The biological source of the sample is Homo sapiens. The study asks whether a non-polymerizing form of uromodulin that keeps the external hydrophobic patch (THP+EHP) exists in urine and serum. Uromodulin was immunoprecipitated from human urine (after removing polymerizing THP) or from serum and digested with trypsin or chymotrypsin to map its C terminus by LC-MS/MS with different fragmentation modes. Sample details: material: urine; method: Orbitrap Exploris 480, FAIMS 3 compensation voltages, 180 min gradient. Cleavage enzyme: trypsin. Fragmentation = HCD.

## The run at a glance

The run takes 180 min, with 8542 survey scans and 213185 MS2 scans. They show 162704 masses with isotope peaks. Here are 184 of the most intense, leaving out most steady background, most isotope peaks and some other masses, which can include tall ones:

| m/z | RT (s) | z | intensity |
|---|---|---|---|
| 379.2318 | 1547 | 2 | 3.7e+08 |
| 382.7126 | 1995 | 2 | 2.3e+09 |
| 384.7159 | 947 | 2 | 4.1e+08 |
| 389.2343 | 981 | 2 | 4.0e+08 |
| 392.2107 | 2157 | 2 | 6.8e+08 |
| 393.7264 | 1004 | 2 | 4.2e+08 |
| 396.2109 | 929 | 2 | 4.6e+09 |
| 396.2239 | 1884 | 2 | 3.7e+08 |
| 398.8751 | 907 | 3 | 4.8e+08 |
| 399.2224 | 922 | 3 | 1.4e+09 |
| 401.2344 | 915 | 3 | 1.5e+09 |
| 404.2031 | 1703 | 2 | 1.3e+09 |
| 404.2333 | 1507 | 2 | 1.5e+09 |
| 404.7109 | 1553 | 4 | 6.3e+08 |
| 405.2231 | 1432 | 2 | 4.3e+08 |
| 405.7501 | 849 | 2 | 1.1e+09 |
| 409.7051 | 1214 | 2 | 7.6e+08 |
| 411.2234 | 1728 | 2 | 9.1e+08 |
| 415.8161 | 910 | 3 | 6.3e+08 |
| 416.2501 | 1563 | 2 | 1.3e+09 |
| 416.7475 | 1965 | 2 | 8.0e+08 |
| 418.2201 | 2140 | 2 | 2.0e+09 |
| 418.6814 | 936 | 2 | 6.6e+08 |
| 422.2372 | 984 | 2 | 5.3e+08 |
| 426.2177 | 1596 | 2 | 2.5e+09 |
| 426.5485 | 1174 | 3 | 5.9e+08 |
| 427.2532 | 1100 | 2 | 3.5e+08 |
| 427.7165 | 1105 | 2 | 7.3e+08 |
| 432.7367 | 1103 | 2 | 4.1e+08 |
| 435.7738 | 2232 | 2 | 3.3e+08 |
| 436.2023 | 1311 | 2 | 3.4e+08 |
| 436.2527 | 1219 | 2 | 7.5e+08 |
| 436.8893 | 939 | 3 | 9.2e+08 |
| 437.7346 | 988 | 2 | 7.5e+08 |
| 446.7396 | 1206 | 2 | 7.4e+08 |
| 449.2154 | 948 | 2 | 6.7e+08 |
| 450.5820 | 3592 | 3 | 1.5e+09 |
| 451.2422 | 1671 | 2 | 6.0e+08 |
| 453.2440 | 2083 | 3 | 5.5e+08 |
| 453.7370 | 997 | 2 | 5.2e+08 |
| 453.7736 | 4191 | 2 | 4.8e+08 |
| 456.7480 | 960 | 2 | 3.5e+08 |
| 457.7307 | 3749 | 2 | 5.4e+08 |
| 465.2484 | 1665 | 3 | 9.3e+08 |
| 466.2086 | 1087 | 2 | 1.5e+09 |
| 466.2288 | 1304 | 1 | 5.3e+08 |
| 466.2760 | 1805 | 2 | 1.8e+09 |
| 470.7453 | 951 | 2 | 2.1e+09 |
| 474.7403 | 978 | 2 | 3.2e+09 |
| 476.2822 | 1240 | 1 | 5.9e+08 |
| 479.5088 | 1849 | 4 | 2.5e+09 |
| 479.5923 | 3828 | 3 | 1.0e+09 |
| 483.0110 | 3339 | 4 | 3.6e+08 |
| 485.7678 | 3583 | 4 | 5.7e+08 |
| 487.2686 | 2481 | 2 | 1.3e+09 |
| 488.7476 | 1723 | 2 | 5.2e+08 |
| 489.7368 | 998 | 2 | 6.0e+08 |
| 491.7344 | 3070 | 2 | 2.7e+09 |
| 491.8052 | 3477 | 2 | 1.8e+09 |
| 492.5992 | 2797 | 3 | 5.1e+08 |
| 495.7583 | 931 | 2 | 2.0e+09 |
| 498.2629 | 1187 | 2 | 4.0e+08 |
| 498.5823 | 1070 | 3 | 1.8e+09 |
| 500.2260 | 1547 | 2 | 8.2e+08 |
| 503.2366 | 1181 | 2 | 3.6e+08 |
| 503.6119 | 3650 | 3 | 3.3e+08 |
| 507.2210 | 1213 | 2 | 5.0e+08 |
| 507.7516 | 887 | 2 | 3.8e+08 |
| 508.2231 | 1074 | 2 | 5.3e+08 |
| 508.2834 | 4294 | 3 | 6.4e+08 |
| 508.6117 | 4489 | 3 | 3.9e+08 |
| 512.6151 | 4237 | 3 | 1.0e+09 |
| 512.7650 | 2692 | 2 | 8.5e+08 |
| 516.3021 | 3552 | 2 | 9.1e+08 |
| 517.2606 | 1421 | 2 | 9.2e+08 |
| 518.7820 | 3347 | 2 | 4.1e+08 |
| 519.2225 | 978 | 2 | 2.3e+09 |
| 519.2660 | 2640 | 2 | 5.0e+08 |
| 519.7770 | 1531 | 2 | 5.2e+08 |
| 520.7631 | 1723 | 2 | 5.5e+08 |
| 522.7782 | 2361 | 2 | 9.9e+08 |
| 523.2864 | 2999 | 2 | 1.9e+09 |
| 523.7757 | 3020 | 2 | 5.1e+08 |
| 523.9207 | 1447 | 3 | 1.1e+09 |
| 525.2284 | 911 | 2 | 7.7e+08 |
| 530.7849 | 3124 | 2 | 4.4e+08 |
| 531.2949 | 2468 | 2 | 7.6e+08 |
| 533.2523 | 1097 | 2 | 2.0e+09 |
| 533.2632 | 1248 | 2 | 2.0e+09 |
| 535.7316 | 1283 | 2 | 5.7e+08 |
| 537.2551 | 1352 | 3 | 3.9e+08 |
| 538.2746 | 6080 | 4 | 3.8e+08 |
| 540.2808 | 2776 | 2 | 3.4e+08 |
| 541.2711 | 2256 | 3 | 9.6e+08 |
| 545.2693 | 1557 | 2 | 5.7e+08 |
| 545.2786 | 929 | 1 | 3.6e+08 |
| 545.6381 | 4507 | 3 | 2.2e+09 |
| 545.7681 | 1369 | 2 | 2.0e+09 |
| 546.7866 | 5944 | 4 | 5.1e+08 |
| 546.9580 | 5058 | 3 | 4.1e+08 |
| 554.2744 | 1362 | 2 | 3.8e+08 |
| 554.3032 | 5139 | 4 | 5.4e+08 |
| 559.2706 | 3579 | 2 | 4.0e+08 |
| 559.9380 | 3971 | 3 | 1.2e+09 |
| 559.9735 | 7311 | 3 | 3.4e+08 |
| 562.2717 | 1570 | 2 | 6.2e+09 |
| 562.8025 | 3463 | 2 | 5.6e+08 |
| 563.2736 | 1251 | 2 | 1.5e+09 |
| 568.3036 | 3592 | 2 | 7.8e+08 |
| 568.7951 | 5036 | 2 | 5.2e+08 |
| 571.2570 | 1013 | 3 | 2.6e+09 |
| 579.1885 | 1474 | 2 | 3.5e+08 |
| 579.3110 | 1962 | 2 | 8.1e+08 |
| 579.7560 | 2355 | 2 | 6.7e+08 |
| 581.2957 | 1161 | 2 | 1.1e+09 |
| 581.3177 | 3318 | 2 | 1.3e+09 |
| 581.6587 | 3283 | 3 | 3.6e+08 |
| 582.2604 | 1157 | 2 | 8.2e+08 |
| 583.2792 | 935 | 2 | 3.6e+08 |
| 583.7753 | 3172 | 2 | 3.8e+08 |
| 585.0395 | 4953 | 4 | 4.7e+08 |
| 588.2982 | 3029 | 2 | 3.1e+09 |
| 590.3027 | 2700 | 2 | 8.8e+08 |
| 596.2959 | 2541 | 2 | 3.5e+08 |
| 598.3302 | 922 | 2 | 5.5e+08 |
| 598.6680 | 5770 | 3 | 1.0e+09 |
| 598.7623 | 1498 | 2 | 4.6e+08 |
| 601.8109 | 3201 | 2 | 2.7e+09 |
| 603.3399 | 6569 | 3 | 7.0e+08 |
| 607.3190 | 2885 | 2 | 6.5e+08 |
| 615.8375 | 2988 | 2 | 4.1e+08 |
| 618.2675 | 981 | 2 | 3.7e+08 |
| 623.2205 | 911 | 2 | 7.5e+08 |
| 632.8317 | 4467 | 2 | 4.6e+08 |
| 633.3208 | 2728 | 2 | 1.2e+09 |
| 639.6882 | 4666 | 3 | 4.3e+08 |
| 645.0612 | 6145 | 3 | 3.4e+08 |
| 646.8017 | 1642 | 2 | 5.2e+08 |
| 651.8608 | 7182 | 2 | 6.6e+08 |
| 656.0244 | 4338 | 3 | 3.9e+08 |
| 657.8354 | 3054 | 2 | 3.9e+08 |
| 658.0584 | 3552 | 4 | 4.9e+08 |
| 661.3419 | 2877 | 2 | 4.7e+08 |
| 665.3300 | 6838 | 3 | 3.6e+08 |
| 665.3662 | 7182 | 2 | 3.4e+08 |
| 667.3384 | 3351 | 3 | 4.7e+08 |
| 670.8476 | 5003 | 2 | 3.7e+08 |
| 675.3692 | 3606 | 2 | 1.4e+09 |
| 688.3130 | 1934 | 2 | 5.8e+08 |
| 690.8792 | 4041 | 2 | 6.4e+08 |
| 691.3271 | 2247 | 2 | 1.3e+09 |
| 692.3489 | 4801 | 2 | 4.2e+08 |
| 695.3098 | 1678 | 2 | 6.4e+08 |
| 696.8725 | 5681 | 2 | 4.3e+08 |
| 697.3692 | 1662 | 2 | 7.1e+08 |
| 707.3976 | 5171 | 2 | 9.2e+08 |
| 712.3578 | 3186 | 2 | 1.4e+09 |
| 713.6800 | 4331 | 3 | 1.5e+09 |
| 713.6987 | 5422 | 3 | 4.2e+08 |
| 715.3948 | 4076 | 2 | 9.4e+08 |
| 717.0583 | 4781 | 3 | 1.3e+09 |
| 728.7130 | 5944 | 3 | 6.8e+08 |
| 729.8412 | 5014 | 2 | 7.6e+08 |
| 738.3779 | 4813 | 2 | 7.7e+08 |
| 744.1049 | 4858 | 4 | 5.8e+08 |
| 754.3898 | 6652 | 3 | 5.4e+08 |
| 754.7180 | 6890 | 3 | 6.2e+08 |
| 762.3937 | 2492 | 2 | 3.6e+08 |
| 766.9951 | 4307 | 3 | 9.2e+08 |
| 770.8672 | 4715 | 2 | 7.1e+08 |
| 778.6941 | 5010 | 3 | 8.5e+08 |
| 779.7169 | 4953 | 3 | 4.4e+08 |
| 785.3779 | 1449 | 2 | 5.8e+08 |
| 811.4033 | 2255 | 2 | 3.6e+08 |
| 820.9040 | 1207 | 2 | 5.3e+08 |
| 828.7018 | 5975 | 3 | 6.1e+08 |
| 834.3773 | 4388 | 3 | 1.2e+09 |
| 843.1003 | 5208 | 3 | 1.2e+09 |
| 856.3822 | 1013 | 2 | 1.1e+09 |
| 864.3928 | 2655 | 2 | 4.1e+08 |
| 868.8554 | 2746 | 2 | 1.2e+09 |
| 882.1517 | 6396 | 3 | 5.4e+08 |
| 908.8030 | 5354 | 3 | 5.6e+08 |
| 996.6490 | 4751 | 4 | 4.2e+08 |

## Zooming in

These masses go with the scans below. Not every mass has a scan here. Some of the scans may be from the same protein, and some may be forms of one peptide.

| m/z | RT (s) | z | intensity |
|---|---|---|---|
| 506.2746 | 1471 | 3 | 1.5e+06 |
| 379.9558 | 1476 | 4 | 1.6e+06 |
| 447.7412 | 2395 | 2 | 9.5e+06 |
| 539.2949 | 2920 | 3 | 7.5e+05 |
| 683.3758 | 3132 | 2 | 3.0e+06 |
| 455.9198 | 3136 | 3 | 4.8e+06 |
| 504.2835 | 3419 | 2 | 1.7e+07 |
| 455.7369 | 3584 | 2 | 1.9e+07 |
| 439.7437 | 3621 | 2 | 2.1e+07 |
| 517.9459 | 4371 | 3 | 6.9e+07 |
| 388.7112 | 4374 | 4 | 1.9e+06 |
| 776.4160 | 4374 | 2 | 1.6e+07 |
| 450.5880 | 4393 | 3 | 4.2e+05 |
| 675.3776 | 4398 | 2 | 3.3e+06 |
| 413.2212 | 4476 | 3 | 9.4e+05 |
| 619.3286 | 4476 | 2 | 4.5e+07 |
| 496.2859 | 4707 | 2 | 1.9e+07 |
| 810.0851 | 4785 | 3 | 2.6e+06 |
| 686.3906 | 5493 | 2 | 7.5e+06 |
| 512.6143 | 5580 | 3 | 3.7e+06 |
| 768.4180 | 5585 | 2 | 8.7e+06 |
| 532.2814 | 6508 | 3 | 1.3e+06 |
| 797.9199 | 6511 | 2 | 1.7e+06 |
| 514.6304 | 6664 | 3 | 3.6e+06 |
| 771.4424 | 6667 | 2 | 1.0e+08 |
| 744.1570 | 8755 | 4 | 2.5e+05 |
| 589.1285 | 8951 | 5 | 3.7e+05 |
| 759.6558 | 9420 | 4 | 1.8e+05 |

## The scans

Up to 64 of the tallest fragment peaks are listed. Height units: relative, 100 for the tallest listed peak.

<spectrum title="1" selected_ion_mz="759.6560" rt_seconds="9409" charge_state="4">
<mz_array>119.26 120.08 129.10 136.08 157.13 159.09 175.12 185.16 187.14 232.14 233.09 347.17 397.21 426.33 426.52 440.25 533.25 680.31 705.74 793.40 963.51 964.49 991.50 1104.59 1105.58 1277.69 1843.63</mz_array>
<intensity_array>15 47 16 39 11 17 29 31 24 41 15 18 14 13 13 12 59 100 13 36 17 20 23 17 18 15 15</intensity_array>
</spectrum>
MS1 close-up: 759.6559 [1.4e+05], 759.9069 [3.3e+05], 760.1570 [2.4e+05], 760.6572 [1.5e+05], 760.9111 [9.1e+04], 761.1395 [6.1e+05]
Marked peaks: 175.12 y1, 232.14 y2, 347.17 y3, 533.25 y4, 680.31 y5, 793.40 y6, 397.21 y6(2+), 963.51 y8, 233.09 b2, 991.50 b9, 1104.59 b10, 440.25 int. PDKV, 120.08 F immonium, 159.09 W immonium
Interpretation: MTMDKTGLLLLSDPDKVTIGLLFWDGR
Probability correct: 0.90
From: Inter-alpha-trypsin inhibitor heavy chain H4 (ITIH4, Q14624)

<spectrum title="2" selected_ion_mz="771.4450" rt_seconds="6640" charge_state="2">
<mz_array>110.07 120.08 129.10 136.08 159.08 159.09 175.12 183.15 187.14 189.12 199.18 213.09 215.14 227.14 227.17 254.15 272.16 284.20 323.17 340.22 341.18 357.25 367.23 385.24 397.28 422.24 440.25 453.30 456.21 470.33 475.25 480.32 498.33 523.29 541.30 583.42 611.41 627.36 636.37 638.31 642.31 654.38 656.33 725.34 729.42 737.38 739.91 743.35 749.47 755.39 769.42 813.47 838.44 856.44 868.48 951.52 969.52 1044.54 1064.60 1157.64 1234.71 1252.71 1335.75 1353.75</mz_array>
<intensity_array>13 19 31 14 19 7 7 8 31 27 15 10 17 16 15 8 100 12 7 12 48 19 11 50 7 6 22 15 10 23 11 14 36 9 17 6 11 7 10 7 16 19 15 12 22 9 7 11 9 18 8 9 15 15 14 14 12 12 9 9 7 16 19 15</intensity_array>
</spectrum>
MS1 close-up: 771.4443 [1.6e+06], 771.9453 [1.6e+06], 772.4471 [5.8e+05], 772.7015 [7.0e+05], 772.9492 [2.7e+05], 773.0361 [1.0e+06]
Marked peaks: 189.12 y2, 729.42 y7, 1157.64 y11, 159.08 b2, 272.16 b3, 385.24 b4, 498.33 b5, 611.41 b6, 813.47 b8, 1252.71 b12, 1353.75 b13, 627.36 y12-17(2+), 254.15 b3-18, 367.23 b4-18, 480.32 b5-18, 1234.71 b12-18, 1335.75 b13-18, 357.25 a4, 470.33 a5, 583.42 a6, 284.20 int. GLL, 341.18 int. PDK, 397.28 int. GLLL, 440.25 int. PDKV, 456.21 int. DPDK, 541.30 int. PDKVT, 654.38 int. PDKVTI
Interpretation: TGLLLLSDPDKVTIG
Probability correct: 0.99
From: Inter-alpha-trypsin inhibitor heavy chain H4 (ITIH4, Q14624)

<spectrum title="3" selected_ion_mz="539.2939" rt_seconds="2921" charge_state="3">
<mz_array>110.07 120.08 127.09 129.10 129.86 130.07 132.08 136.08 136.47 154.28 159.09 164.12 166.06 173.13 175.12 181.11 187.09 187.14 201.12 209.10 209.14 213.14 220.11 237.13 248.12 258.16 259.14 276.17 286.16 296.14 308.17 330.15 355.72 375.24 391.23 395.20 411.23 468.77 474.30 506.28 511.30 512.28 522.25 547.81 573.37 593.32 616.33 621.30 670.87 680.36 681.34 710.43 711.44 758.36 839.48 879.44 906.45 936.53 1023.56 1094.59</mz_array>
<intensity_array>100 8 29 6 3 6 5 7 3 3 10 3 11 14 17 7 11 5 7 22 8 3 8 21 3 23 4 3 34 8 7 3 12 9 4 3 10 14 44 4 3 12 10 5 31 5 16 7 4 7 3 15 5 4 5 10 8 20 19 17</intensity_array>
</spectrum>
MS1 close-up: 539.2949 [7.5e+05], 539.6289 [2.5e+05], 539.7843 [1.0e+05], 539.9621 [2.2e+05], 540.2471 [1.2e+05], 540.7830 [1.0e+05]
Marked peaks: 175.12 y1, 276.17 y2, 375.24 y3, 474.30 y4, 573.37 y5, 710.43 y6, 355.72 y6(2+), 839.48 y7, 936.53 y8, 468.77 y8(2+), 1023.56 y9, 512.28 y9(2+), 1094.59 y10, 547.81 y10(2+), 616.33 y11(2+), 411.23 y11(3+), 286.16 b2, 593.32 b5, 680.36 b6, 906.45 b8, 522.25 b9(2+), 670.87 b12(2+), 259.14 y2-17, 258.16 a2, 173.13 int. VT-28, 181.11 int. HA-28, 201.12 int. VT, 209.10 int. HA, 209.14 int. VH-28, 237.13 int. VH, 296.14 int. HAS, 308.17 int. VHA, 395.20 int. VHAS, 110.07 H immonium, 159.09 W immonium
Interpretation: VWVHASPEHVVVTR
Probability correct: 0.99
From: Inter-alpha-trypsin inhibitor heavy chain H4 (ITIH4, Q14624)

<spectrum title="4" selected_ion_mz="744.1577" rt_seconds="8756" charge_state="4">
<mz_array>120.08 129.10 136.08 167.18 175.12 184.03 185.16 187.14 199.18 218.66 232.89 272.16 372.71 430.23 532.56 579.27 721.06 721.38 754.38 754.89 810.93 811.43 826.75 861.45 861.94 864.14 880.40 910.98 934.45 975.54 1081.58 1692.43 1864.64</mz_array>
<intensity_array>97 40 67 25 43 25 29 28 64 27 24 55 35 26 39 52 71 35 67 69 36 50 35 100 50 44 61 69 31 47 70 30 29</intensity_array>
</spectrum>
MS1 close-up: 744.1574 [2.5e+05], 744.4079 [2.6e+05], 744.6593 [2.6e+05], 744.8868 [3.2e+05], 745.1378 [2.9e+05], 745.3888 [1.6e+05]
Marked peaks: 175.12 y1, 372.71 y7(2+), 430.23 y8(2+), 754.38 y13(2+), 810.93 y14(2+), 861.45 y15(2+), 910.98 y16(2+), 721.06 y19(3+), 272.16 b3, 120.08 F immonium, 811.43 y14(2+) 13C
Interpretation: TGLLLLSDPDKVTIGLLFW(+31.99)DGRGEGLR
Probability correct: 0.35
From: Inter-alpha-trypsin inhibitor heavy chain H4 (ITIH4, Q14624), if the peptide is right

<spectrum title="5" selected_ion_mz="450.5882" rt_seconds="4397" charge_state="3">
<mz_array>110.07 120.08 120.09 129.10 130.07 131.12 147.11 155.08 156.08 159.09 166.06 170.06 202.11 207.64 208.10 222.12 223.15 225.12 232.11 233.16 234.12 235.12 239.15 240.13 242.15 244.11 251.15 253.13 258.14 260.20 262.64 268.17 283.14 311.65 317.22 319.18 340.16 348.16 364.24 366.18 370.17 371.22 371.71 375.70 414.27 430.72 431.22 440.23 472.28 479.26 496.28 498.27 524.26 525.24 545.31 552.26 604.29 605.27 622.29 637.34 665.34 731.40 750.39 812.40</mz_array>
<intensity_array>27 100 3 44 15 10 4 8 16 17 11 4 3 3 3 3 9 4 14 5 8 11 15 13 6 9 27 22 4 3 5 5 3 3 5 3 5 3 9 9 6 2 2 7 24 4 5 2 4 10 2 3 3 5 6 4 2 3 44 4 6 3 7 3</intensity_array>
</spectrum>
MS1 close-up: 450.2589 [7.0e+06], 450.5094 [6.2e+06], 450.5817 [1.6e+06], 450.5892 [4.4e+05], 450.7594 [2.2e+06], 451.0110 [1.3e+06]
Marked peaks: 147.11 y1, 260.20 y2, 317.22 y3, 414.27 y4, 207.64 y4(2+), 545.31 y5, 731.40 y7, 496.28 y9(2+), 258.14 b2, 472.28 b4, 129.10 y1-18, 240.13 b2-18, 268.17 int. PGL, 120.08 F immonium
Interpretation: KETLFSVMPGLK
Probability correct: 0.98
From: Inter-alpha-trypsin inhibitor heavy chain H4 (ITIH4, Q14624)

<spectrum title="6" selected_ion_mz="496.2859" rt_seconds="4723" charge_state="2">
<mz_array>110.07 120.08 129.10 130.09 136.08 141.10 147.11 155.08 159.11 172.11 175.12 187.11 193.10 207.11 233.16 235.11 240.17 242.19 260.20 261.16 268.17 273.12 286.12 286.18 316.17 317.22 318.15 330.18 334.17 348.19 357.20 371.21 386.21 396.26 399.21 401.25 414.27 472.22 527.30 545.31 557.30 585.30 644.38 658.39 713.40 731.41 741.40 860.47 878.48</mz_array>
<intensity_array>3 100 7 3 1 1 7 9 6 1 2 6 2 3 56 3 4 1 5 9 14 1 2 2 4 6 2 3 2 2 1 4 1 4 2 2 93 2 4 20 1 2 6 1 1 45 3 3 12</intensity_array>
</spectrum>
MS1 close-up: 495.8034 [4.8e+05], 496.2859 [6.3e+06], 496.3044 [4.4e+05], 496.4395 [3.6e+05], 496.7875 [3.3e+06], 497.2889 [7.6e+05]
Against scan 5, the neutral mass is about 358.19 Da lighter. The peaks in common include that scan's y1, y2, y3, y4, y5 and y7.
Marked peaks: 147.11 y1, 260.20 y2, 317.22 y3, 414.27 y4, 545.31 y5, 644.38 y6, 731.41 y7, 878.48 y8, 261.16 b2, 348.19 b3, 129.10 y1-18, 130.09 y1-17, 242.19 y2-18, 396.26 y4-18, 713.40 y7-18, 357.20 y7-18(2+), 860.47 y8-18, 330.18 b3-18, 233.16 a2, 155.08 int. PG, 159.11 int. SV-28, 187.11 int. SV, 207.11 int. FS-28, 235.11 int. FS, 268.17 int. PGL, 286.12 int. MPG, 316.17 int. FSV-18, 318.15 int. SVM, 334.17 int. FSV, 399.21 int. MPGL, 120.08 F immonium
Interpretation: LFSVMPGLK
Probability correct: 0.99
From: Inter-alpha-trypsin inhibitor heavy chain H4 (ITIH4, Q14624)

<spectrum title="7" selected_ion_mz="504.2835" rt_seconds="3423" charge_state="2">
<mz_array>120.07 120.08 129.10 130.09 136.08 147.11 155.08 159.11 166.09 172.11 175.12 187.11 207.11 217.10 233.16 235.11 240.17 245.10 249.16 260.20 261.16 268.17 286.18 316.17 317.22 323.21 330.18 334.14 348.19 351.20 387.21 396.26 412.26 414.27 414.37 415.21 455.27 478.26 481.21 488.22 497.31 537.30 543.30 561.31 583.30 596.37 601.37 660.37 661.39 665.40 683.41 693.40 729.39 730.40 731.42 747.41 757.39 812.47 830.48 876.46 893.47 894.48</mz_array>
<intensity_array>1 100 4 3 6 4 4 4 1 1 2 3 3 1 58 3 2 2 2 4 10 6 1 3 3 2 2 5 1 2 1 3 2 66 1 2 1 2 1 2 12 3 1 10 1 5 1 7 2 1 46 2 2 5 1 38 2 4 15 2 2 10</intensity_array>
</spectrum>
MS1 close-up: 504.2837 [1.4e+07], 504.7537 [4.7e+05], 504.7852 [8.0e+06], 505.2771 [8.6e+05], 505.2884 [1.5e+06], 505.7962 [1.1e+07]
Against scan 6, this peptide measures about 16.00 Da heavier. Recurring here: that scan's b2, b3, y1, y2, y3 and y4. Moved by the same mass: scan 6's y5 to 561.31, y6 to 660.37, y7 to 747.41, y8 to 894.48.
Marked peaks: 147.11 y1, 260.20 y2, 317.22 y3, 414.27 y4, 561.31 y5, 660.37 y6, 747.41 y7, 894.48 y8, 261.16 b2, 348.19 b3, 129.10 y1-18, 130.09 y1-17, 396.26 y4-18, 497.31 y5-64, 596.37 y6-64, 683.41 y7-64, 729.39 y7-18, 830.48 y8-64, 876.46 y8-18, 330.18 b3-18, 233.16 a2, 155.08 int. PG, 159.11 int. SV-28, 187.11 int. SV, 207.11 int. FS-28, 217.10 int. FS-18, 235.11 int. FS, 245.10 int. M(+15.99)P, 268.17 int. PGL, 334.14 int. SVM(+15.99), 481.21 int. FSVM(+15.99), 120.08 F immonium
Interpretation: LFSVM(+15.99)PGLK
Probability correct: 0.99
From: Inter-alpha-trypsin inhibitor heavy chain H4 (ITIH4, Q14624)

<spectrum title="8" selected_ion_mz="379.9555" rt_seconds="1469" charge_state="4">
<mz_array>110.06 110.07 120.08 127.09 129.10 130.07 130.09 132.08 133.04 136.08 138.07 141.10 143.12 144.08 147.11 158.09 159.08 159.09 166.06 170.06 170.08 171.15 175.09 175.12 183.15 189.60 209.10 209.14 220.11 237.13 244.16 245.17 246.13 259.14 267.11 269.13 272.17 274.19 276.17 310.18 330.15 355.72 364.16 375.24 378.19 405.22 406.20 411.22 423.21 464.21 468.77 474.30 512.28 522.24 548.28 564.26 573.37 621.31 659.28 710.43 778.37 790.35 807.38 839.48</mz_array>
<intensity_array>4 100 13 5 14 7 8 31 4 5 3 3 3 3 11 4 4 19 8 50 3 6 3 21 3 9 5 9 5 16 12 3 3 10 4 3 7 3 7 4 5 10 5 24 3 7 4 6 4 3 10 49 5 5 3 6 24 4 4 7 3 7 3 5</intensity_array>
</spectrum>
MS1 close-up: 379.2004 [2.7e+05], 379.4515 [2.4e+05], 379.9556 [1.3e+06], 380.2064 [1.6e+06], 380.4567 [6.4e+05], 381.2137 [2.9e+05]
Compared with scan 3, the neutral mass is about 99.07 Da lighter. Shared peaks include that scan's y4, y5, y6, y6(2+), y7, y8(2+), y9(2+) and y11(3+). Shifted by that mass: that scan's b8 to 807.38 (b7 here).
Marked peaks: 175.12 y1, 276.17 y2, 375.24 y3, 474.30 y4, 573.37 y5, 710.43 y6, 355.72 y6(2+), 839.48 y7, 468.77 y8(2+), 512.28 y9(2+), 411.22 y11(3+), 423.21 b3, 807.38 b7, 158.09 y1-17, 259.14 y2-17, 159.08 int. AS, 209.10 int. HA, 209.14 int. VH-28, 237.13 int. VH, 267.11 int. EH, 364.16 int. PEH, 110.07 H immonium, 159.09 W immonium
Interpretation: WVHASPEHVVVTR
Probability correct: 0.99
From: Inter-alpha-trypsin inhibitor heavy chain H4 (ITIH4, Q14624)

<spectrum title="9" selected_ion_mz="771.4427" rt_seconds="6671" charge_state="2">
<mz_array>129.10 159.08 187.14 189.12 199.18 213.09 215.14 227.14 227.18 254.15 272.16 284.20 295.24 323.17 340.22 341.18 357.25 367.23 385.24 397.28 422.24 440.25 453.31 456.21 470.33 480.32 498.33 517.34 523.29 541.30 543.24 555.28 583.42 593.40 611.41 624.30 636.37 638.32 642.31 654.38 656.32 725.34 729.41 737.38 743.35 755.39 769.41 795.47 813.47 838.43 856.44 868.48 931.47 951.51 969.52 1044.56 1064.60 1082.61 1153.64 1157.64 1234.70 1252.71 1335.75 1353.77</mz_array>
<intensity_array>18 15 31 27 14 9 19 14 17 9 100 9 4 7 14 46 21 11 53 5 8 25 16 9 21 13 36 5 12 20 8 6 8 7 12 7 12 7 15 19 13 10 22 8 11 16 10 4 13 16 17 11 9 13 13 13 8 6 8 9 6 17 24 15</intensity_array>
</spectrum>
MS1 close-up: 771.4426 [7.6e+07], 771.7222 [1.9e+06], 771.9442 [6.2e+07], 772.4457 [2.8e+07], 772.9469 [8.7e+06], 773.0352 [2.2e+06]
The same precursor as scan 2. Recurring here: scan 2's b5, b6, b8, b12, b13, y2, y7 and y11.
Marked peaks: 189.12 y2, 517.34 y5, 729.41 y7, 931.47 y9, 1044.56 y10, 1157.64 y11, 159.08 b2, 272.16 b3, 385.24 b4, 498.33 b5, 611.41 b6, 813.47 b8, 1153.64 b11, 1252.71 b12, 1353.77 b13, 254.15 b3-18, 367.23 b4-18, 480.32 b5-18, 593.40 b6-18, 795.47 b8-18, 1234.70 b12-18, 1335.75 b13-18, 357.25 a4, 470.33 a5, 583.42 a6, 187.14 int. TI-28, 199.18 int. LL-28, 213.09 int. DP, 215.14 int. TI, 227.18 int. LL, 284.20 int. GLL, 341.18 int. PDK, 397.28 int. GLLL, 440.25 int. PDKV, 456.21 int. DPDK, 541.30 int. PDKVT, 654.38 int. PDKVTI
Interpretation: TGLLLLSDPDKVTIG
Probability correct: 0.99
From: Inter-alpha-trypsin inhibitor heavy chain H4 (ITIH4, Q14624)

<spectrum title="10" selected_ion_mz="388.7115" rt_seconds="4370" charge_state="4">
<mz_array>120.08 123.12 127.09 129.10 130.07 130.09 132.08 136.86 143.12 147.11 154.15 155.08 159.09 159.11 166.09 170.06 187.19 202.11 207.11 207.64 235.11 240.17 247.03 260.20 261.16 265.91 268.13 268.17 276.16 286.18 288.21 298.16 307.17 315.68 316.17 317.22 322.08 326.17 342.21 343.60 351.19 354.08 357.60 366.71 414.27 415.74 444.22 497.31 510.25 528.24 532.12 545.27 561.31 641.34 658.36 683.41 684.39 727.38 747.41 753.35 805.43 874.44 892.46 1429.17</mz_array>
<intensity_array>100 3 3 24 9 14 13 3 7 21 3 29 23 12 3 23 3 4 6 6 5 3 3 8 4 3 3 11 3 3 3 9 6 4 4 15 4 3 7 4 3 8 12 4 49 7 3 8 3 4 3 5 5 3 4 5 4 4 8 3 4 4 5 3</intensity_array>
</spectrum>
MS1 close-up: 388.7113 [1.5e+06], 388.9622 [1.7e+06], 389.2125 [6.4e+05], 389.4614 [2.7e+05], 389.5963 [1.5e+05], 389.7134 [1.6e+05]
Compared with scan 7, the neutral mass is about 544.26 Da heavier. The peaks in common include scan 7's y1, y2, y3, y4, y5 and y7. Shifted by that mass: that scan's b2 to 805.43 (b6 here), b3 to 892.46 (b7 here).
Marked peaks: 147.11 y1, 260.20 y2, 317.22 y3, 159.11 y3(2+), 414.27 y4, 207.64 y4(2+), 561.31 y5, 747.41 y7, 444.22 b3, 545.27 b4, 658.36 b5, 805.43 b6, 892.46 b7, 129.10 y1-18, 130.09 y1-17, 497.31 y5-64, 683.41 y7-64, 298.16 b2-17, 528.24 b4-17, 641.34 b5-17, 874.44 b7-18, 127.09 int. PG-28, 155.08 int. PG, 207.11 int. FS-28, 235.11 int. FS, 261.16 int. LF, 268.17 int. PGL, 120.08 F immonium, 159.09 W immonium
Interpretation: WKETLFSVM(+15.99)PGLK
Probability correct: 0.99
From: Inter-alpha-trypsin inhibitor heavy chain H4 (ITIH4, Q14624)

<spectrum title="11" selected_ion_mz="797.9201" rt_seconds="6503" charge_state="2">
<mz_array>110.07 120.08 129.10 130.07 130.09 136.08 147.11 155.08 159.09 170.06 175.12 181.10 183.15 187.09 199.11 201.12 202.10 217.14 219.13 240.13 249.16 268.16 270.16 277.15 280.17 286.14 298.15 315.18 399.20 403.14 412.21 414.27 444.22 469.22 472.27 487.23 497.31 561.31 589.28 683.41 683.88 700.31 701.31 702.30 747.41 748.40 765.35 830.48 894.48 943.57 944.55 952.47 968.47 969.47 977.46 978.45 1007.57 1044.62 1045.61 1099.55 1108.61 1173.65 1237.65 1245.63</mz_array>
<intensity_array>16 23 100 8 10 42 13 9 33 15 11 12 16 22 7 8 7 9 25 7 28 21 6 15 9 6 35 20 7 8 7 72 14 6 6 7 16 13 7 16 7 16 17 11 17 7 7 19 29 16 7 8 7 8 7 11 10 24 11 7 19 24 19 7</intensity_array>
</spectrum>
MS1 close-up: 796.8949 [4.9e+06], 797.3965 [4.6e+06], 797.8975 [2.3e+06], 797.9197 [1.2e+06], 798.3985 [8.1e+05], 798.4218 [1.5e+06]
Marked peaks: 147.11 y1, 414.27 y4, 561.31 y5, 747.41 y7, 894.48 y8, 1007.57 y9, 1108.61 y10, 1237.65 y11, 487.23 b3, 129.10 y1-18, 130.09 y1-17, 497.31 y5-64, 683.41 y7-64, 830.48 y8-64, 943.57 y9-64, 1044.62 y10-64, 1173.65 y11-64, 469.22 b3-18, 202.10 a1, 268.16 int. PGL, 120.08 F immonium, 159.09 W immonium
Interpretation: (+43.01)-WKETLFSVM(+15.99)PGLK
Probability correct: 0.25
Next best: WK(+43.01)ETLFSVM(+15.99)PGLK, 0.05
These differ only in where the modification sits.
From: Inter-alpha-trypsin inhibitor heavy chain H4 (ITIH4, Q14624), if the peptide is right

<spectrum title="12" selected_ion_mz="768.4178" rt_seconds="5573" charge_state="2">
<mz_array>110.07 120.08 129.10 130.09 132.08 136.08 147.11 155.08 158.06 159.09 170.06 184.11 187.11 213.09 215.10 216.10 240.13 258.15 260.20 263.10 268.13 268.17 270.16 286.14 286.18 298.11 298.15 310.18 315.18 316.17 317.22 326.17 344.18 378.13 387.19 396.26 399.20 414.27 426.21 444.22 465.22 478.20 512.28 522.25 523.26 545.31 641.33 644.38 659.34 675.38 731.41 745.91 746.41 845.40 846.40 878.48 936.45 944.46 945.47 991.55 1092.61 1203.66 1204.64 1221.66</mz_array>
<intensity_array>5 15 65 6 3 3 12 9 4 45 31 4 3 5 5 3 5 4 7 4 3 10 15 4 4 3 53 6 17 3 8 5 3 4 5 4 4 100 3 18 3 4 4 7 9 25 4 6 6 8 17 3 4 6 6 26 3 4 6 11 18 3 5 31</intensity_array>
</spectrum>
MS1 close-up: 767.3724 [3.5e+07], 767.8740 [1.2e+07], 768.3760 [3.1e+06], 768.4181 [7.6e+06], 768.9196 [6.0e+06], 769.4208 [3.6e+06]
Against scan 10, the neutral mass is about 16.00 Da lighter. The peaks in common include scan 10's b3, y1, y2, y3 and y4. Moved by the same mass: that scan's y5 to 545.31, y7 to 731.41.
Marked peaks: 147.11 y1, 260.20 y2, 317.22 y3, 414.27 y4, 545.31 y5, 644.38 y6, 731.41 y7, 878.48 y8, 991.55 y9, 1092.61 y10, 1221.66 y11, 675.38 y12(2+), 315.18 b2, 444.22 b3, 129.10 y1-18, 130.09 y1-17, 396.26 y4-18, 1204.64 y11-17, 298.15 b2-17, 426.21 b3-18, 641.33 b5-17, 155.08 int. PG, 187.11 int. SV, 240.13 int. KE-18, 258.15 int. KE, 268.17 int. PGL, 326.17 int. ETL-18, 344.18 int. ETL, 399.20 int. MPGL, 465.22 int. FSVM, 120.08 F immonium, 159.09 W immonium
Interpretation: WKETLFSVMPGLK
Probability correct: 0.99
From: Inter-alpha-trypsin inhibitor heavy chain H4 (ITIH4, Q14624)

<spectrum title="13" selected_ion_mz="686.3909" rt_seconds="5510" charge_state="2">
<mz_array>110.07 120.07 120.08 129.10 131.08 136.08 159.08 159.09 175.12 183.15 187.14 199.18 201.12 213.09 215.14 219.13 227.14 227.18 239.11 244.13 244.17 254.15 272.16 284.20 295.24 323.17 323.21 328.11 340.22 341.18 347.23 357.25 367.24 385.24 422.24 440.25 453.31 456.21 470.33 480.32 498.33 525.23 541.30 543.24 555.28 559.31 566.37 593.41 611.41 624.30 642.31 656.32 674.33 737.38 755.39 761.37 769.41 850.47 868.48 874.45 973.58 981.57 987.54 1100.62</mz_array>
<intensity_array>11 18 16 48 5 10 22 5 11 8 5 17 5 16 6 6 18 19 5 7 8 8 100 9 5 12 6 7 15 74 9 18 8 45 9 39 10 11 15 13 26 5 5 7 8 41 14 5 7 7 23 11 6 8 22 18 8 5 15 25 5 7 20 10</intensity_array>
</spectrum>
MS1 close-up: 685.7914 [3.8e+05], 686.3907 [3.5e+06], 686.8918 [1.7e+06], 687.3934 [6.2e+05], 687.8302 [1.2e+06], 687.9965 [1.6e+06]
Against scan 9, the neutral mass is about 170.10 Da lighter. Shared peaks include that scan's b2, b3, b4, b5 and b6. Shifted by that mass: scan 9's y5 to 347.23 (y3 here), y7 to 559.31 (y5 here), y9 to 761.37 (y7 here), y10 to 874.45 (y8 here), y11 to 987.54 (y9 here).
Marked peaks: 120.07 y1, 219.13 y2, 347.23 y3, 559.31 y5, 674.33 y6, 761.37 y7, 874.45 y8, 987.54 y9, 1100.62 y10, 159.08 b2, 272.16 b3, 385.24 b4, 498.33 b5, 611.41 b6, 201.12 y2-18, 541.30 y5-18, 656.32 y6-18, 254.15 b3-18, 367.24 b4-18, 480.32 b5-18, 593.41 b6-18, 131.08 a2, 244.17 a3, 357.25 a4, 470.33 a5, 199.18 int. LL-28, 213.09 int. DP, 227.18 int. LL, 244.13 int. DK, 284.20 int. GLL, 328.11 int. DPD, 341.18 int. PDK, 440.25 int. PDKV, 456.21 int. DPDK
Interpretation: TGLLLLSDPDKVT
Probability correct: 0.99
From: Inter-alpha-trypsin inhibitor heavy chain H4 (ITIH4, Q14624)

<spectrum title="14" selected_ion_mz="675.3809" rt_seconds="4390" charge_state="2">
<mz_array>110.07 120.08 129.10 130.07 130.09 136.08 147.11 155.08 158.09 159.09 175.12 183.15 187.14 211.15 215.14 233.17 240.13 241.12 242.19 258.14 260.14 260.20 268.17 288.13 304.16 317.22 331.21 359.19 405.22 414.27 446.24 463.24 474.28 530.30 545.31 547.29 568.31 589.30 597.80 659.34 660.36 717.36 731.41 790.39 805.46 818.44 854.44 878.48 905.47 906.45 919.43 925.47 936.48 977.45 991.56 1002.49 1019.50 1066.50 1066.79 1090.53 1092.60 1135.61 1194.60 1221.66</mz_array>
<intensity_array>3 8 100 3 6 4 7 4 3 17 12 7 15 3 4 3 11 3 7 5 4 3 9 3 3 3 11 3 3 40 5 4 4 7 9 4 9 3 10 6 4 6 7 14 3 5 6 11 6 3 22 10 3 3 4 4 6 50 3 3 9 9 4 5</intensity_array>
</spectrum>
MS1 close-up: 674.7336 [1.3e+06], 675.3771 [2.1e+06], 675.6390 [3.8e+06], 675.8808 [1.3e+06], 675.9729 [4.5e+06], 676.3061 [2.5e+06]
Same neutral mass as scan 5, in a different charge state and at about the same time. Recurring here: scan 5's b2, y1, y2, y3, y4, y5 and y7.
Marked peaks: 147.11 y1, 260.20 y2, 317.22 y3, 414.27 y4, 545.31 y5, 731.41 y7, 878.48 y8, 991.56 y9, 1092.60 y10, 1221.66 y11, 258.14 b2, 359.19 b3, 805.46 b7, 936.48 b8, 129.10 y1-18, 130.09 y1-17, 242.19 y2-18, 240.13 b2-18, 241.12 b2-17, 268.17 int. PGL, 120.08 F immonium
Interpretation: KETLFSVMPGLK
Probability correct: 0.99
From: Inter-alpha-trypsin inhibitor heavy chain H4 (ITIH4, Q14624)

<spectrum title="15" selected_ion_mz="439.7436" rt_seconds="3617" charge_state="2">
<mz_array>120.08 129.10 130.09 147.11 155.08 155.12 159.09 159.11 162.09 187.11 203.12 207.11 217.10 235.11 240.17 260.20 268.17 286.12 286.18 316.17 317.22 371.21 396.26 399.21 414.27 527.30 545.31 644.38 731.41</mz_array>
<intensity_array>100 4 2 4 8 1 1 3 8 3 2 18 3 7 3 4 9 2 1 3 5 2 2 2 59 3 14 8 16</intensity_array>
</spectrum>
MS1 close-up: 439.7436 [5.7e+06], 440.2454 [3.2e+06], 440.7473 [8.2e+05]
Against scan 6, this peptide measures about 113.08 Da lighter. The peaks in common include that scan's y1, y2, y3, y4, y5, y6 and y7. Moved by the same mass: scan 6's b3 to 235.11 (b2 here).
Marked peaks: 147.11 y1, 260.20 y2, 317.22 y3, 414.27 y4, 545.31 y5, 644.38 y6, 731.41 y7, 235.11 b2, 129.10 y1-18, 130.09 y1-17, 396.26 y4-18, 217.10 b2-18, 316.17 b3-18, 207.11 a2, 155.08 int. PG, 159.11 int. SV-28, 187.11 int. SV, 268.17 int. PGL, 286.12 int. MPG, 399.21 int. MPGL, 120.08 F immonium
Interpretation: FSVMPGLK
Probability correct: 0.99
From: Inter-alpha-trypsin inhibitor heavy chain H4 (ITIH4, Q14624)

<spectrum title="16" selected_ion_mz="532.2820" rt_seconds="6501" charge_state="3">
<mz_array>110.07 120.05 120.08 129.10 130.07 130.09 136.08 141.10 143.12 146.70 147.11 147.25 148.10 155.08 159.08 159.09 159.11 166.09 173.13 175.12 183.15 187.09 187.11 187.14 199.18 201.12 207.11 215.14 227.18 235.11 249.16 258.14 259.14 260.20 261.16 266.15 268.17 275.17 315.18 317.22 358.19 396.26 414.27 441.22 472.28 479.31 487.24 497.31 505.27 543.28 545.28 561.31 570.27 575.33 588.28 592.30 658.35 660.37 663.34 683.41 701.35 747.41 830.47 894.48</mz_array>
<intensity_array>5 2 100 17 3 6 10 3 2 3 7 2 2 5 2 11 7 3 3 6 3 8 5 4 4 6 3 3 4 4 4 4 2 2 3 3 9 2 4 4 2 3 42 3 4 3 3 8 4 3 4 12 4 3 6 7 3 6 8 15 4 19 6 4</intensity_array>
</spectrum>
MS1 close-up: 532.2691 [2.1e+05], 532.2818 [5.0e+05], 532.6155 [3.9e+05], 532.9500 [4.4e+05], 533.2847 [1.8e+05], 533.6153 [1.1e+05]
Compared with scan 10, this peptide measures about 43.01 Da heavier. The peaks in common include scan 10's y1, y2, y3, y3(2+), y4, y5 and y7. Shifted by that mass: scan 10's b3 to 487.24, b4 to 588.28, b5 to 701.35.
Marked peaks: 147.11 y1, 260.20 y2, 317.22 y3, 159.11 y3(2+), 414.27 y4, 561.31 y5, 660.37 y6, 747.41 y7, 894.48 y8, 358.19 b2, 487.24 b3, 588.28 b4, 701.35 b5, 129.10 y1-18, 130.09 y1-17, 396.26 y4-18, 497.31 y5-64, 683.41 y7-64, 830.47 y8-64, 570.27 b4-18, 155.08 int. PG, 187.11 int. SV, 187.14 int. TL-28, 207.11 int. FS-28, 215.14 int. TL, 235.11 int. FS, 258.14 int. KE, 261.16 int. LF, 268.17 int. PGL, 472.28 int. KETL, 120.08 F immonium, 159.09 W immonium
Interpretation: (+43.01)-WKETLFSVM(+15.99)PGLK
Probability correct: 0.70
Next best: WK(+43.01)ETLFSVM(+15.99)PGLK, 0.20
These differ only in where the modification sits.
From: Inter-alpha-trypsin inhibitor heavy chain H4 (ITIH4, Q14624)

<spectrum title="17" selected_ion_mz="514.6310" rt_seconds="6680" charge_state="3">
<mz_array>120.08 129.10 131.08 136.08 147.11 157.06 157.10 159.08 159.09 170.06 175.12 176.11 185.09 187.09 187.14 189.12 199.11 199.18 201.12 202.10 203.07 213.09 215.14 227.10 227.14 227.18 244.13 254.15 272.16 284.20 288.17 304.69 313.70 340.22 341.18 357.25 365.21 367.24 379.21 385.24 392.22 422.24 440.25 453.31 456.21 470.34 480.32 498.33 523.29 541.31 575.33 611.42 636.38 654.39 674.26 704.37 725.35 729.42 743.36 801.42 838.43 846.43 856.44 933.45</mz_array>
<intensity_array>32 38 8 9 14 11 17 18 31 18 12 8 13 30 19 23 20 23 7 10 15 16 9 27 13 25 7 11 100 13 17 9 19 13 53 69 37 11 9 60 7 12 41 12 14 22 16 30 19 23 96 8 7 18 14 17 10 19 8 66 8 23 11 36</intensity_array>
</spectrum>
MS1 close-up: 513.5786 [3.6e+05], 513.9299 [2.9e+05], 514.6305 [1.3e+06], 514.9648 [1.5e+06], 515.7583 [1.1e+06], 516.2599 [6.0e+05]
The same neutral mass as scan 9, at another charge and at about the same time. The peaks in common include that scan's b2, b3, b4, b5, b6, y2 and y7.
Marked peaks: 189.12 y2, 729.42 y7, 365.21 y7(2+), 159.08 b2, 272.16 b3, 385.24 b4, 498.33 b5, 611.42 b6, 254.15 b3-18, 367.24 b4-18, 480.32 b5-18, 131.08 a2, 357.25 a4, 284.20 int. GLL, 341.18 int. PDK, 440.25 int. PDKV, 456.21 int. DPDK, 654.39 int. PDKVTI
Interpretation: TGLLLLSDPDKVTIG
Probability correct: 0.99
From: Inter-alpha-trypsin inhibitor heavy chain H4 (ITIH4, Q14624)

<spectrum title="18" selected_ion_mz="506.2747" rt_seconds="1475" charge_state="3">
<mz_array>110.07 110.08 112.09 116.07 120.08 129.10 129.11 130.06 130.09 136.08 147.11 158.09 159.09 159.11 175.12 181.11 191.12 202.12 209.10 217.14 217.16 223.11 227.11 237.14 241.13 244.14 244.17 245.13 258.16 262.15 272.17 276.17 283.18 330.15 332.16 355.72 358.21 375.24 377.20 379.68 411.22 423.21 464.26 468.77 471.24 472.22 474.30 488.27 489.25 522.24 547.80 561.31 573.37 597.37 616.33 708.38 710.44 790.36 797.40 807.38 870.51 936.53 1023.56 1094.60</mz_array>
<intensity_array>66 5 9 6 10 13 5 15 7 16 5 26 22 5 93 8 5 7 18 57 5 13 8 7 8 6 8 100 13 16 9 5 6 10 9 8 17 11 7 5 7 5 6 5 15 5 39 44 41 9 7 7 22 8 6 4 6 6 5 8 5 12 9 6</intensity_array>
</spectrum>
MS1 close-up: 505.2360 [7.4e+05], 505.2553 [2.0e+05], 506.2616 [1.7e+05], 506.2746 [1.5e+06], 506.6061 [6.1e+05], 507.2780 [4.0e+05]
The same neutral mass as scan 8, at another charge and at about the same time. The peaks in common include that scan's y2, y3, y4, y5, y6, y6(2+), y8(2+) and y11(3+).
Marked peaks: 175.12 y1, 276.17 y2, 375.24 y3, 474.30 y4, 573.37 y5, 710.44 y6, 355.72 y6(2+), 936.53 y8, 468.77 y8(2+), 1023.56 y9, 1094.60 y10, 547.80 y10(2+), 616.33 y11(2+), 411.22 y11(3+), 423.21 b3, 807.38 b7, 158.09 y1-17, 358.21 y3-17, 258.16 a2, 181.11 int. HA-28, 209.10 int. HA, 237.14 int. VH, 110.07 H immonium, 112.09 R-17 immonium, 129.11 R immonium, 159.09 W immonium
Interpretation: WVHASPEHVVVTR
Probability correct: 0.90
From: Inter-alpha-trypsin inhibitor heavy chain H4 (ITIH4, Q14624)

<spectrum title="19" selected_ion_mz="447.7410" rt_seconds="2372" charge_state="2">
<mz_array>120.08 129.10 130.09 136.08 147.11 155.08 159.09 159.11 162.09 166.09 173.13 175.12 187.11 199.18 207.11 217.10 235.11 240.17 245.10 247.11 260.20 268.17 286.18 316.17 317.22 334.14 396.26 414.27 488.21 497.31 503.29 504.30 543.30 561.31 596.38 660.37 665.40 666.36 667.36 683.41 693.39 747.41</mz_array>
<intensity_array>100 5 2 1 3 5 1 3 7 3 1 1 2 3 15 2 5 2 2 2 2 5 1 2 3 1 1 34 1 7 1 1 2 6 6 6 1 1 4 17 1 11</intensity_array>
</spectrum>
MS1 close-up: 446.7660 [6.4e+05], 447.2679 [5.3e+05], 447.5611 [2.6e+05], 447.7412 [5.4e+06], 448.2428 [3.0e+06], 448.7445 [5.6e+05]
Compared with scan 15, the neutral mass is about 15.99 Da heavier. The peaks in common include that scan's b2, y1, y2, y3 and y4. Moved by the same mass: scan 15's y5 to 561.31, y6 to 660.37, y7 to 747.41.
Marked peaks: 147.11 y1, 260.20 y2, 317.22 y3, 414.27 y4, 561.31 y5, 660.37 y6, 747.41 y7, 235.11 b2, 129.10 y1-18, 130.09 y1-17, 396.26 y4-18, 497.31 y5-64, 596.38 y6-64, 683.41 y7-64, 217.10 b2-18, 316.17 b3-18, 207.11 a2, 155.08 int. PG, 159.11 int. SV-28, 187.11 int. SV, 245.10 int. M(+15.99)P, 247.11 int. VM(+15.99), 268.17 int. PGL, 334.14 int. SVM(+15.99), 120.08 F immonium
Interpretation: FSVM(+15.99)PGLK
Probability correct: 0.99
From: Inter-alpha-trypsin inhibitor heavy chain H4 (ITIH4, Q14624)

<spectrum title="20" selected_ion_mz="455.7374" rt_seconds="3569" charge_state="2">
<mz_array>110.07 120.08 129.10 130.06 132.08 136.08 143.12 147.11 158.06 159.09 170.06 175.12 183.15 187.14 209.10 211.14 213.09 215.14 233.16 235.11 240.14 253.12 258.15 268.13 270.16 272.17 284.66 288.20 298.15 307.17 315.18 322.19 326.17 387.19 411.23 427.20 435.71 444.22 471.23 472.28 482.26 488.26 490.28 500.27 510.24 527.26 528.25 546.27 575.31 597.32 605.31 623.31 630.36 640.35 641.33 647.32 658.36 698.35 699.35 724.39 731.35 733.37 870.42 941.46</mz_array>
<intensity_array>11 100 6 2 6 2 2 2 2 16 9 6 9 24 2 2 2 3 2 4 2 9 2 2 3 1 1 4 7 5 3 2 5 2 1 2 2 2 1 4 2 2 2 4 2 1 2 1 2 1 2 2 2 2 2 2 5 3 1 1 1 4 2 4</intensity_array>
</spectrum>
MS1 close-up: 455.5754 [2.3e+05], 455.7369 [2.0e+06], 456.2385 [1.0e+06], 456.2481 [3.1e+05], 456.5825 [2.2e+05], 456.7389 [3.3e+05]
Compared with scan 12, the neutral mass is about 625.36 Da lighter. Shared peaks include that scan's b2 and b3. Shifted by that mass: scan 12's y8 to 253.12 (y2 here).
Marked peaks: 253.12 y2, 724.39 y6, 315.18 b2, 444.22 b3, 658.36 b5, 235.11 y2-18, 298.15 b2-17, 427.20 b3-17, 527.26 b4-18, 528.25 b4-17, 640.35 b5-18, 641.33 b5-17, 630.36 a5, 187.14 int. TL-28, 215.14 int. TL, 240.14 int. KE-18, 258.15 int. KE, 472.28 int. KETL, 120.08 F immonium, 159.09 W immonium
Interpretation: WKETLFS
Probability correct: 0.90
From: Inter-alpha-trypsin inhibitor heavy chain H4 (ITIH4, Q14624)

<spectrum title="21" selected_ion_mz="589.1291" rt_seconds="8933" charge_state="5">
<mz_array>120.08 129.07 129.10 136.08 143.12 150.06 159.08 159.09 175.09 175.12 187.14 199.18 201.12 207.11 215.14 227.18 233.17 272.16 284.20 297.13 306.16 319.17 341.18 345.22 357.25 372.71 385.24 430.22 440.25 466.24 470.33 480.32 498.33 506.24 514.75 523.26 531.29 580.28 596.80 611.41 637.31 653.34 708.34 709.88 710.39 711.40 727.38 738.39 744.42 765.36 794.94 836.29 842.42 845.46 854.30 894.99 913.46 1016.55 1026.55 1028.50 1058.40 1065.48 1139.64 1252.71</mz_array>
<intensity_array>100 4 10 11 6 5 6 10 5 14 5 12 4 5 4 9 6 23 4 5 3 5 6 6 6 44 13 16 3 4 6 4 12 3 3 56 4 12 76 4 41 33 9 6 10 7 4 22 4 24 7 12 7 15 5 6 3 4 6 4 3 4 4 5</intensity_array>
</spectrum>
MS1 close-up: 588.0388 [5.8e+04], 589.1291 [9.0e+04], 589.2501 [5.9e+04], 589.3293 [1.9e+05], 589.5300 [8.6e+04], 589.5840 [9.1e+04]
Against scan 2, this peptide measures about 1399.73 Da heavier. Recurring here: that scan's b2, b3, b4, b5, b6 and b12.
Marked peaks: 175.12 y1, 345.22 y3, 531.29 y5, 744.42 y7, 372.71 y7(2+), 430.22 y8(2+), 523.26 y9(2+), 596.80 y10(2+), 653.34 y11(2+), 709.88 y12(2+), 738.39 y13(2+), 794.94 y14(2+), 845.46 y15(2+), 894.99 y16(2+), 1016.55 y18(2+), 710.39 y19(3+), 159.08 b2, 272.16 b3, 385.24 b4, 498.33 b5, 611.41 b6, 1252.71 b12, 842.42 y8-17, 514.75 y9-17(2+), 480.32 b5-18, 357.25 a4, 470.33 a5, 187.14 int. TI-28, 199.18 int. LL-28, 201.12 int. LS, 215.14 int. TI, 227.18 int. LL, 284.20 int. GLL, 341.18 int. PDK, 120.08 F immonium, 159.09 W immonium
Interpretation: TGLLLLSDPDKVTIGLLFWDGRGEGLR
Probability correct: 0.99
From: Inter-alpha-trypsin inhibitor heavy chain H4 (ITIH4, Q14624)
Likely co-fragmented peptide: FSSC(+57.02)GGGGGSFGAGGGFGSR, charge 3, m/z 589.25; its peaks: 319.17 y3, 466.24 y4, 580.28 y6, 637.31 y7, 708.34 y8, 765.36 y9, 854.30 b10, 1058.40 b12

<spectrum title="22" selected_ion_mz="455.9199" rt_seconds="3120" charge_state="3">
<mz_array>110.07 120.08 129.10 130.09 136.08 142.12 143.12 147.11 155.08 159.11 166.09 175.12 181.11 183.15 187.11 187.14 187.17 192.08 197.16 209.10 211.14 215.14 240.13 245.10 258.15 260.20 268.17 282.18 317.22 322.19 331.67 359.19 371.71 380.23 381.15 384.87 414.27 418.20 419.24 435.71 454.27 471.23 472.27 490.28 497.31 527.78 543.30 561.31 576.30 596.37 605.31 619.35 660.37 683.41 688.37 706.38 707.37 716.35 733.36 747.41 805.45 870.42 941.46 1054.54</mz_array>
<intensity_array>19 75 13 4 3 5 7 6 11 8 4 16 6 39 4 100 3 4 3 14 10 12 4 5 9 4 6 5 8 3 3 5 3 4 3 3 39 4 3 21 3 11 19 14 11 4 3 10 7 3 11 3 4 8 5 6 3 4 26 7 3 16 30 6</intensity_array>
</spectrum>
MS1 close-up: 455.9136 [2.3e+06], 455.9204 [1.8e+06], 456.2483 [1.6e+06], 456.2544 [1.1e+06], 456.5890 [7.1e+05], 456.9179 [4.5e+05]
Compared with scan 14, this peptide measures about 15.99 Da heavier. Shared peaks include that scan's b2, b3, b7, y1, y2, y3 and y4. Moved by the same mass: that scan's y5 to 561.31, y7 to 747.41.
Marked peaks: 147.11 y1, 260.20 y2, 317.22 y3, 159.11 y3(2+), 414.27 y4, 561.31 y5, 660.37 y6, 747.41 y7, 258.15 b2, 359.19 b3, 472.27 b4, 619.35 b5, 706.38 b6, 805.45 b7, 129.10 y1-18, 130.09 y1-17, 497.31 y5-64, 683.41 y7-64, 240.13 b2-18, 454.27 b4-18, 688.37 b6-18, 268.17 int. PGL, 120.08 F immonium
Interpretation: KETLFSVM(+15.99)PGLK
Probability correct: 0.99
From: Inter-alpha-trypsin inhibitor heavy chain H4 (ITIH4, Q14624)

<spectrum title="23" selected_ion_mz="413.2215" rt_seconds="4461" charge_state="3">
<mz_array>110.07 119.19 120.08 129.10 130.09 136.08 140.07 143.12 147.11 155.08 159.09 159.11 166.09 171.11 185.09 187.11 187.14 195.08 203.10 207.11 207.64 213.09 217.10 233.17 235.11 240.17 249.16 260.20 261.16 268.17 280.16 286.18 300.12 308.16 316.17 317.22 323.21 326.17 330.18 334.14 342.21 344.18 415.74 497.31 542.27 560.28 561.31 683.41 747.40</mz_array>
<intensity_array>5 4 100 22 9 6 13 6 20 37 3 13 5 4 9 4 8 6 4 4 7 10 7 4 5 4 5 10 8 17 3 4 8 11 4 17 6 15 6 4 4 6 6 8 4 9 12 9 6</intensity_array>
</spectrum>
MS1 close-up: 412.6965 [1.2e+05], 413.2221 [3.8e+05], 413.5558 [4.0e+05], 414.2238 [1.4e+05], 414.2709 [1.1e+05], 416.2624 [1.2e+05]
Against scan 22, the neutral mass is about 128.10 Da lighter. The peaks in common include that scan's y1, y2, y3, y3(2+), y5 and y7. Moved by the same mass: that scan's b4 to 344.18 (b3 here).
Marked peaks: 147.11 y1, 260.20 y2, 317.22 y3, 159.11 y3(2+), 207.64 y4(2+), 561.31 y5, 747.40 y7, 344.18 b3, 129.10 y1-18, 130.09 y1-17, 497.31 y5-64, 683.41 y7-64, 213.09 b2-18, 326.17 b3-18, 560.28 b5-18, 203.10 a2, 143.12 int. GL-28, 155.08 int. PG, 171.11 int. GL, 187.11 int. SV, 207.11 int. FS-28, 217.10 int. FS-18, 233.17 int. LF-28, 235.11 int. FS, 261.16 int. LF, 268.17 int. PGL, 334.14 int. SVM(+15.99), 120.08 F immonium
Interpretation: ETLFSVM(+15.99)PGLK
Probability correct: 0.99
From: Inter-alpha-trypsin inhibitor heavy chain H4 (ITIH4, Q14624)

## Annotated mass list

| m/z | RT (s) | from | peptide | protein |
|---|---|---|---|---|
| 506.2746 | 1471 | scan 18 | WVHASPEHVVVTR | ITIH4 |
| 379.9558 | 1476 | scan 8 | WVHASPEHVVVTR | ITIH4 |
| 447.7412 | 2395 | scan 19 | FSVM(+15.99)PGLK | ITIH4 |
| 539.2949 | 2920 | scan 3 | VWVHASPEHVVVTR | ITIH4 |
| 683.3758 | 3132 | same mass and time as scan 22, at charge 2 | KETLFSVM(+15.99)PGLK | ITIH4 |
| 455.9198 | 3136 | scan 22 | KETLFSVM(+15.99)PGLK | ITIH4 |
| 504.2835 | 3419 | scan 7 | LFSVM(+15.99)PGLK | ITIH4 |
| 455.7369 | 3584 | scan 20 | WKETLFS | ITIH4 |
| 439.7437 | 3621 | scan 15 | FSVMPGLK | ITIH4 |
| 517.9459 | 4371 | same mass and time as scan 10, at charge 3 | WKETLFSVM(+15.99)PGLK | ITIH4 |
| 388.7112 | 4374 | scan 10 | WKETLFSVM(+15.99)PGLK | ITIH4 |
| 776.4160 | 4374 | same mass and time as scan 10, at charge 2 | WKETLFSVM(+15.99)PGLK | ITIH4 |
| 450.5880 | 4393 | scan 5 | KETLFSVMPGLK | ITIH4 |
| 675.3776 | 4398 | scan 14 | KETLFSVMPGLK | ITIH4 |
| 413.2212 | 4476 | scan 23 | ETLFSVM(+15.99)PGLK | ITIH4 |
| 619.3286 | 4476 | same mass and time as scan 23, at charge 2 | ETLFSVM(+15.99)PGLK | ITIH4 |
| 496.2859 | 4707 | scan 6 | LFSVMPGLK | ITIH4 |
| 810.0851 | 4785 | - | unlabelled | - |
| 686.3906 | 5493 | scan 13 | TGLLLLSDPDKVT | ITIH4 |
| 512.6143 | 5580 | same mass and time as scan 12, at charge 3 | WKETLFSVMPGLK | ITIH4 |
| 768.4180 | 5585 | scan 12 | WKETLFSVMPGLK | ITIH4 |
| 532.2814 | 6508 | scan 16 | (+43.01)-WKETLFSVM(+15.99)PGLK (site uncertain) | ITIH4 |
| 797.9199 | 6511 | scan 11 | (+43.01)-WKETLFSVM(+15.99)PGLK (only a guess) | ITIH4, if the peptide is right |
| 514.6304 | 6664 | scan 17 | TGLLLLSDPDKVTIG | ITIH4 |
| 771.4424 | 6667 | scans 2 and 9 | TGLLLLSDPDKVTIG | ITIH4 |
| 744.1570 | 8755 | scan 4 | TGLLLLSDPDKVTIGLLFW(+31.99)DGRGEGLR (only a guess) | ITIH4, if the peptide is right |
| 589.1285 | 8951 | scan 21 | TGLLLLSDPDKVTIGLLFWDGRGEGLR | ITIH4 |
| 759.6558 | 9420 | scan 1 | MTMDKTGLLLLSDPDKVTIGLLFWDGR | ITIH4 |

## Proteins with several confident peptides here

- Scans 1, 2, 3, 5, 6, 7, 8, 9, 10, 12, 13, 14, 15, 16, 17, 18, 19, 20, 21, 22 and 23: 12 peptides of Inter-alpha-trypsin inhibitor heavy chain H4 (ITIH4, Q14624). These scans cover residues 792-805 and 814-858 of its 930 residues. Scans 4 and 11 may belong here too.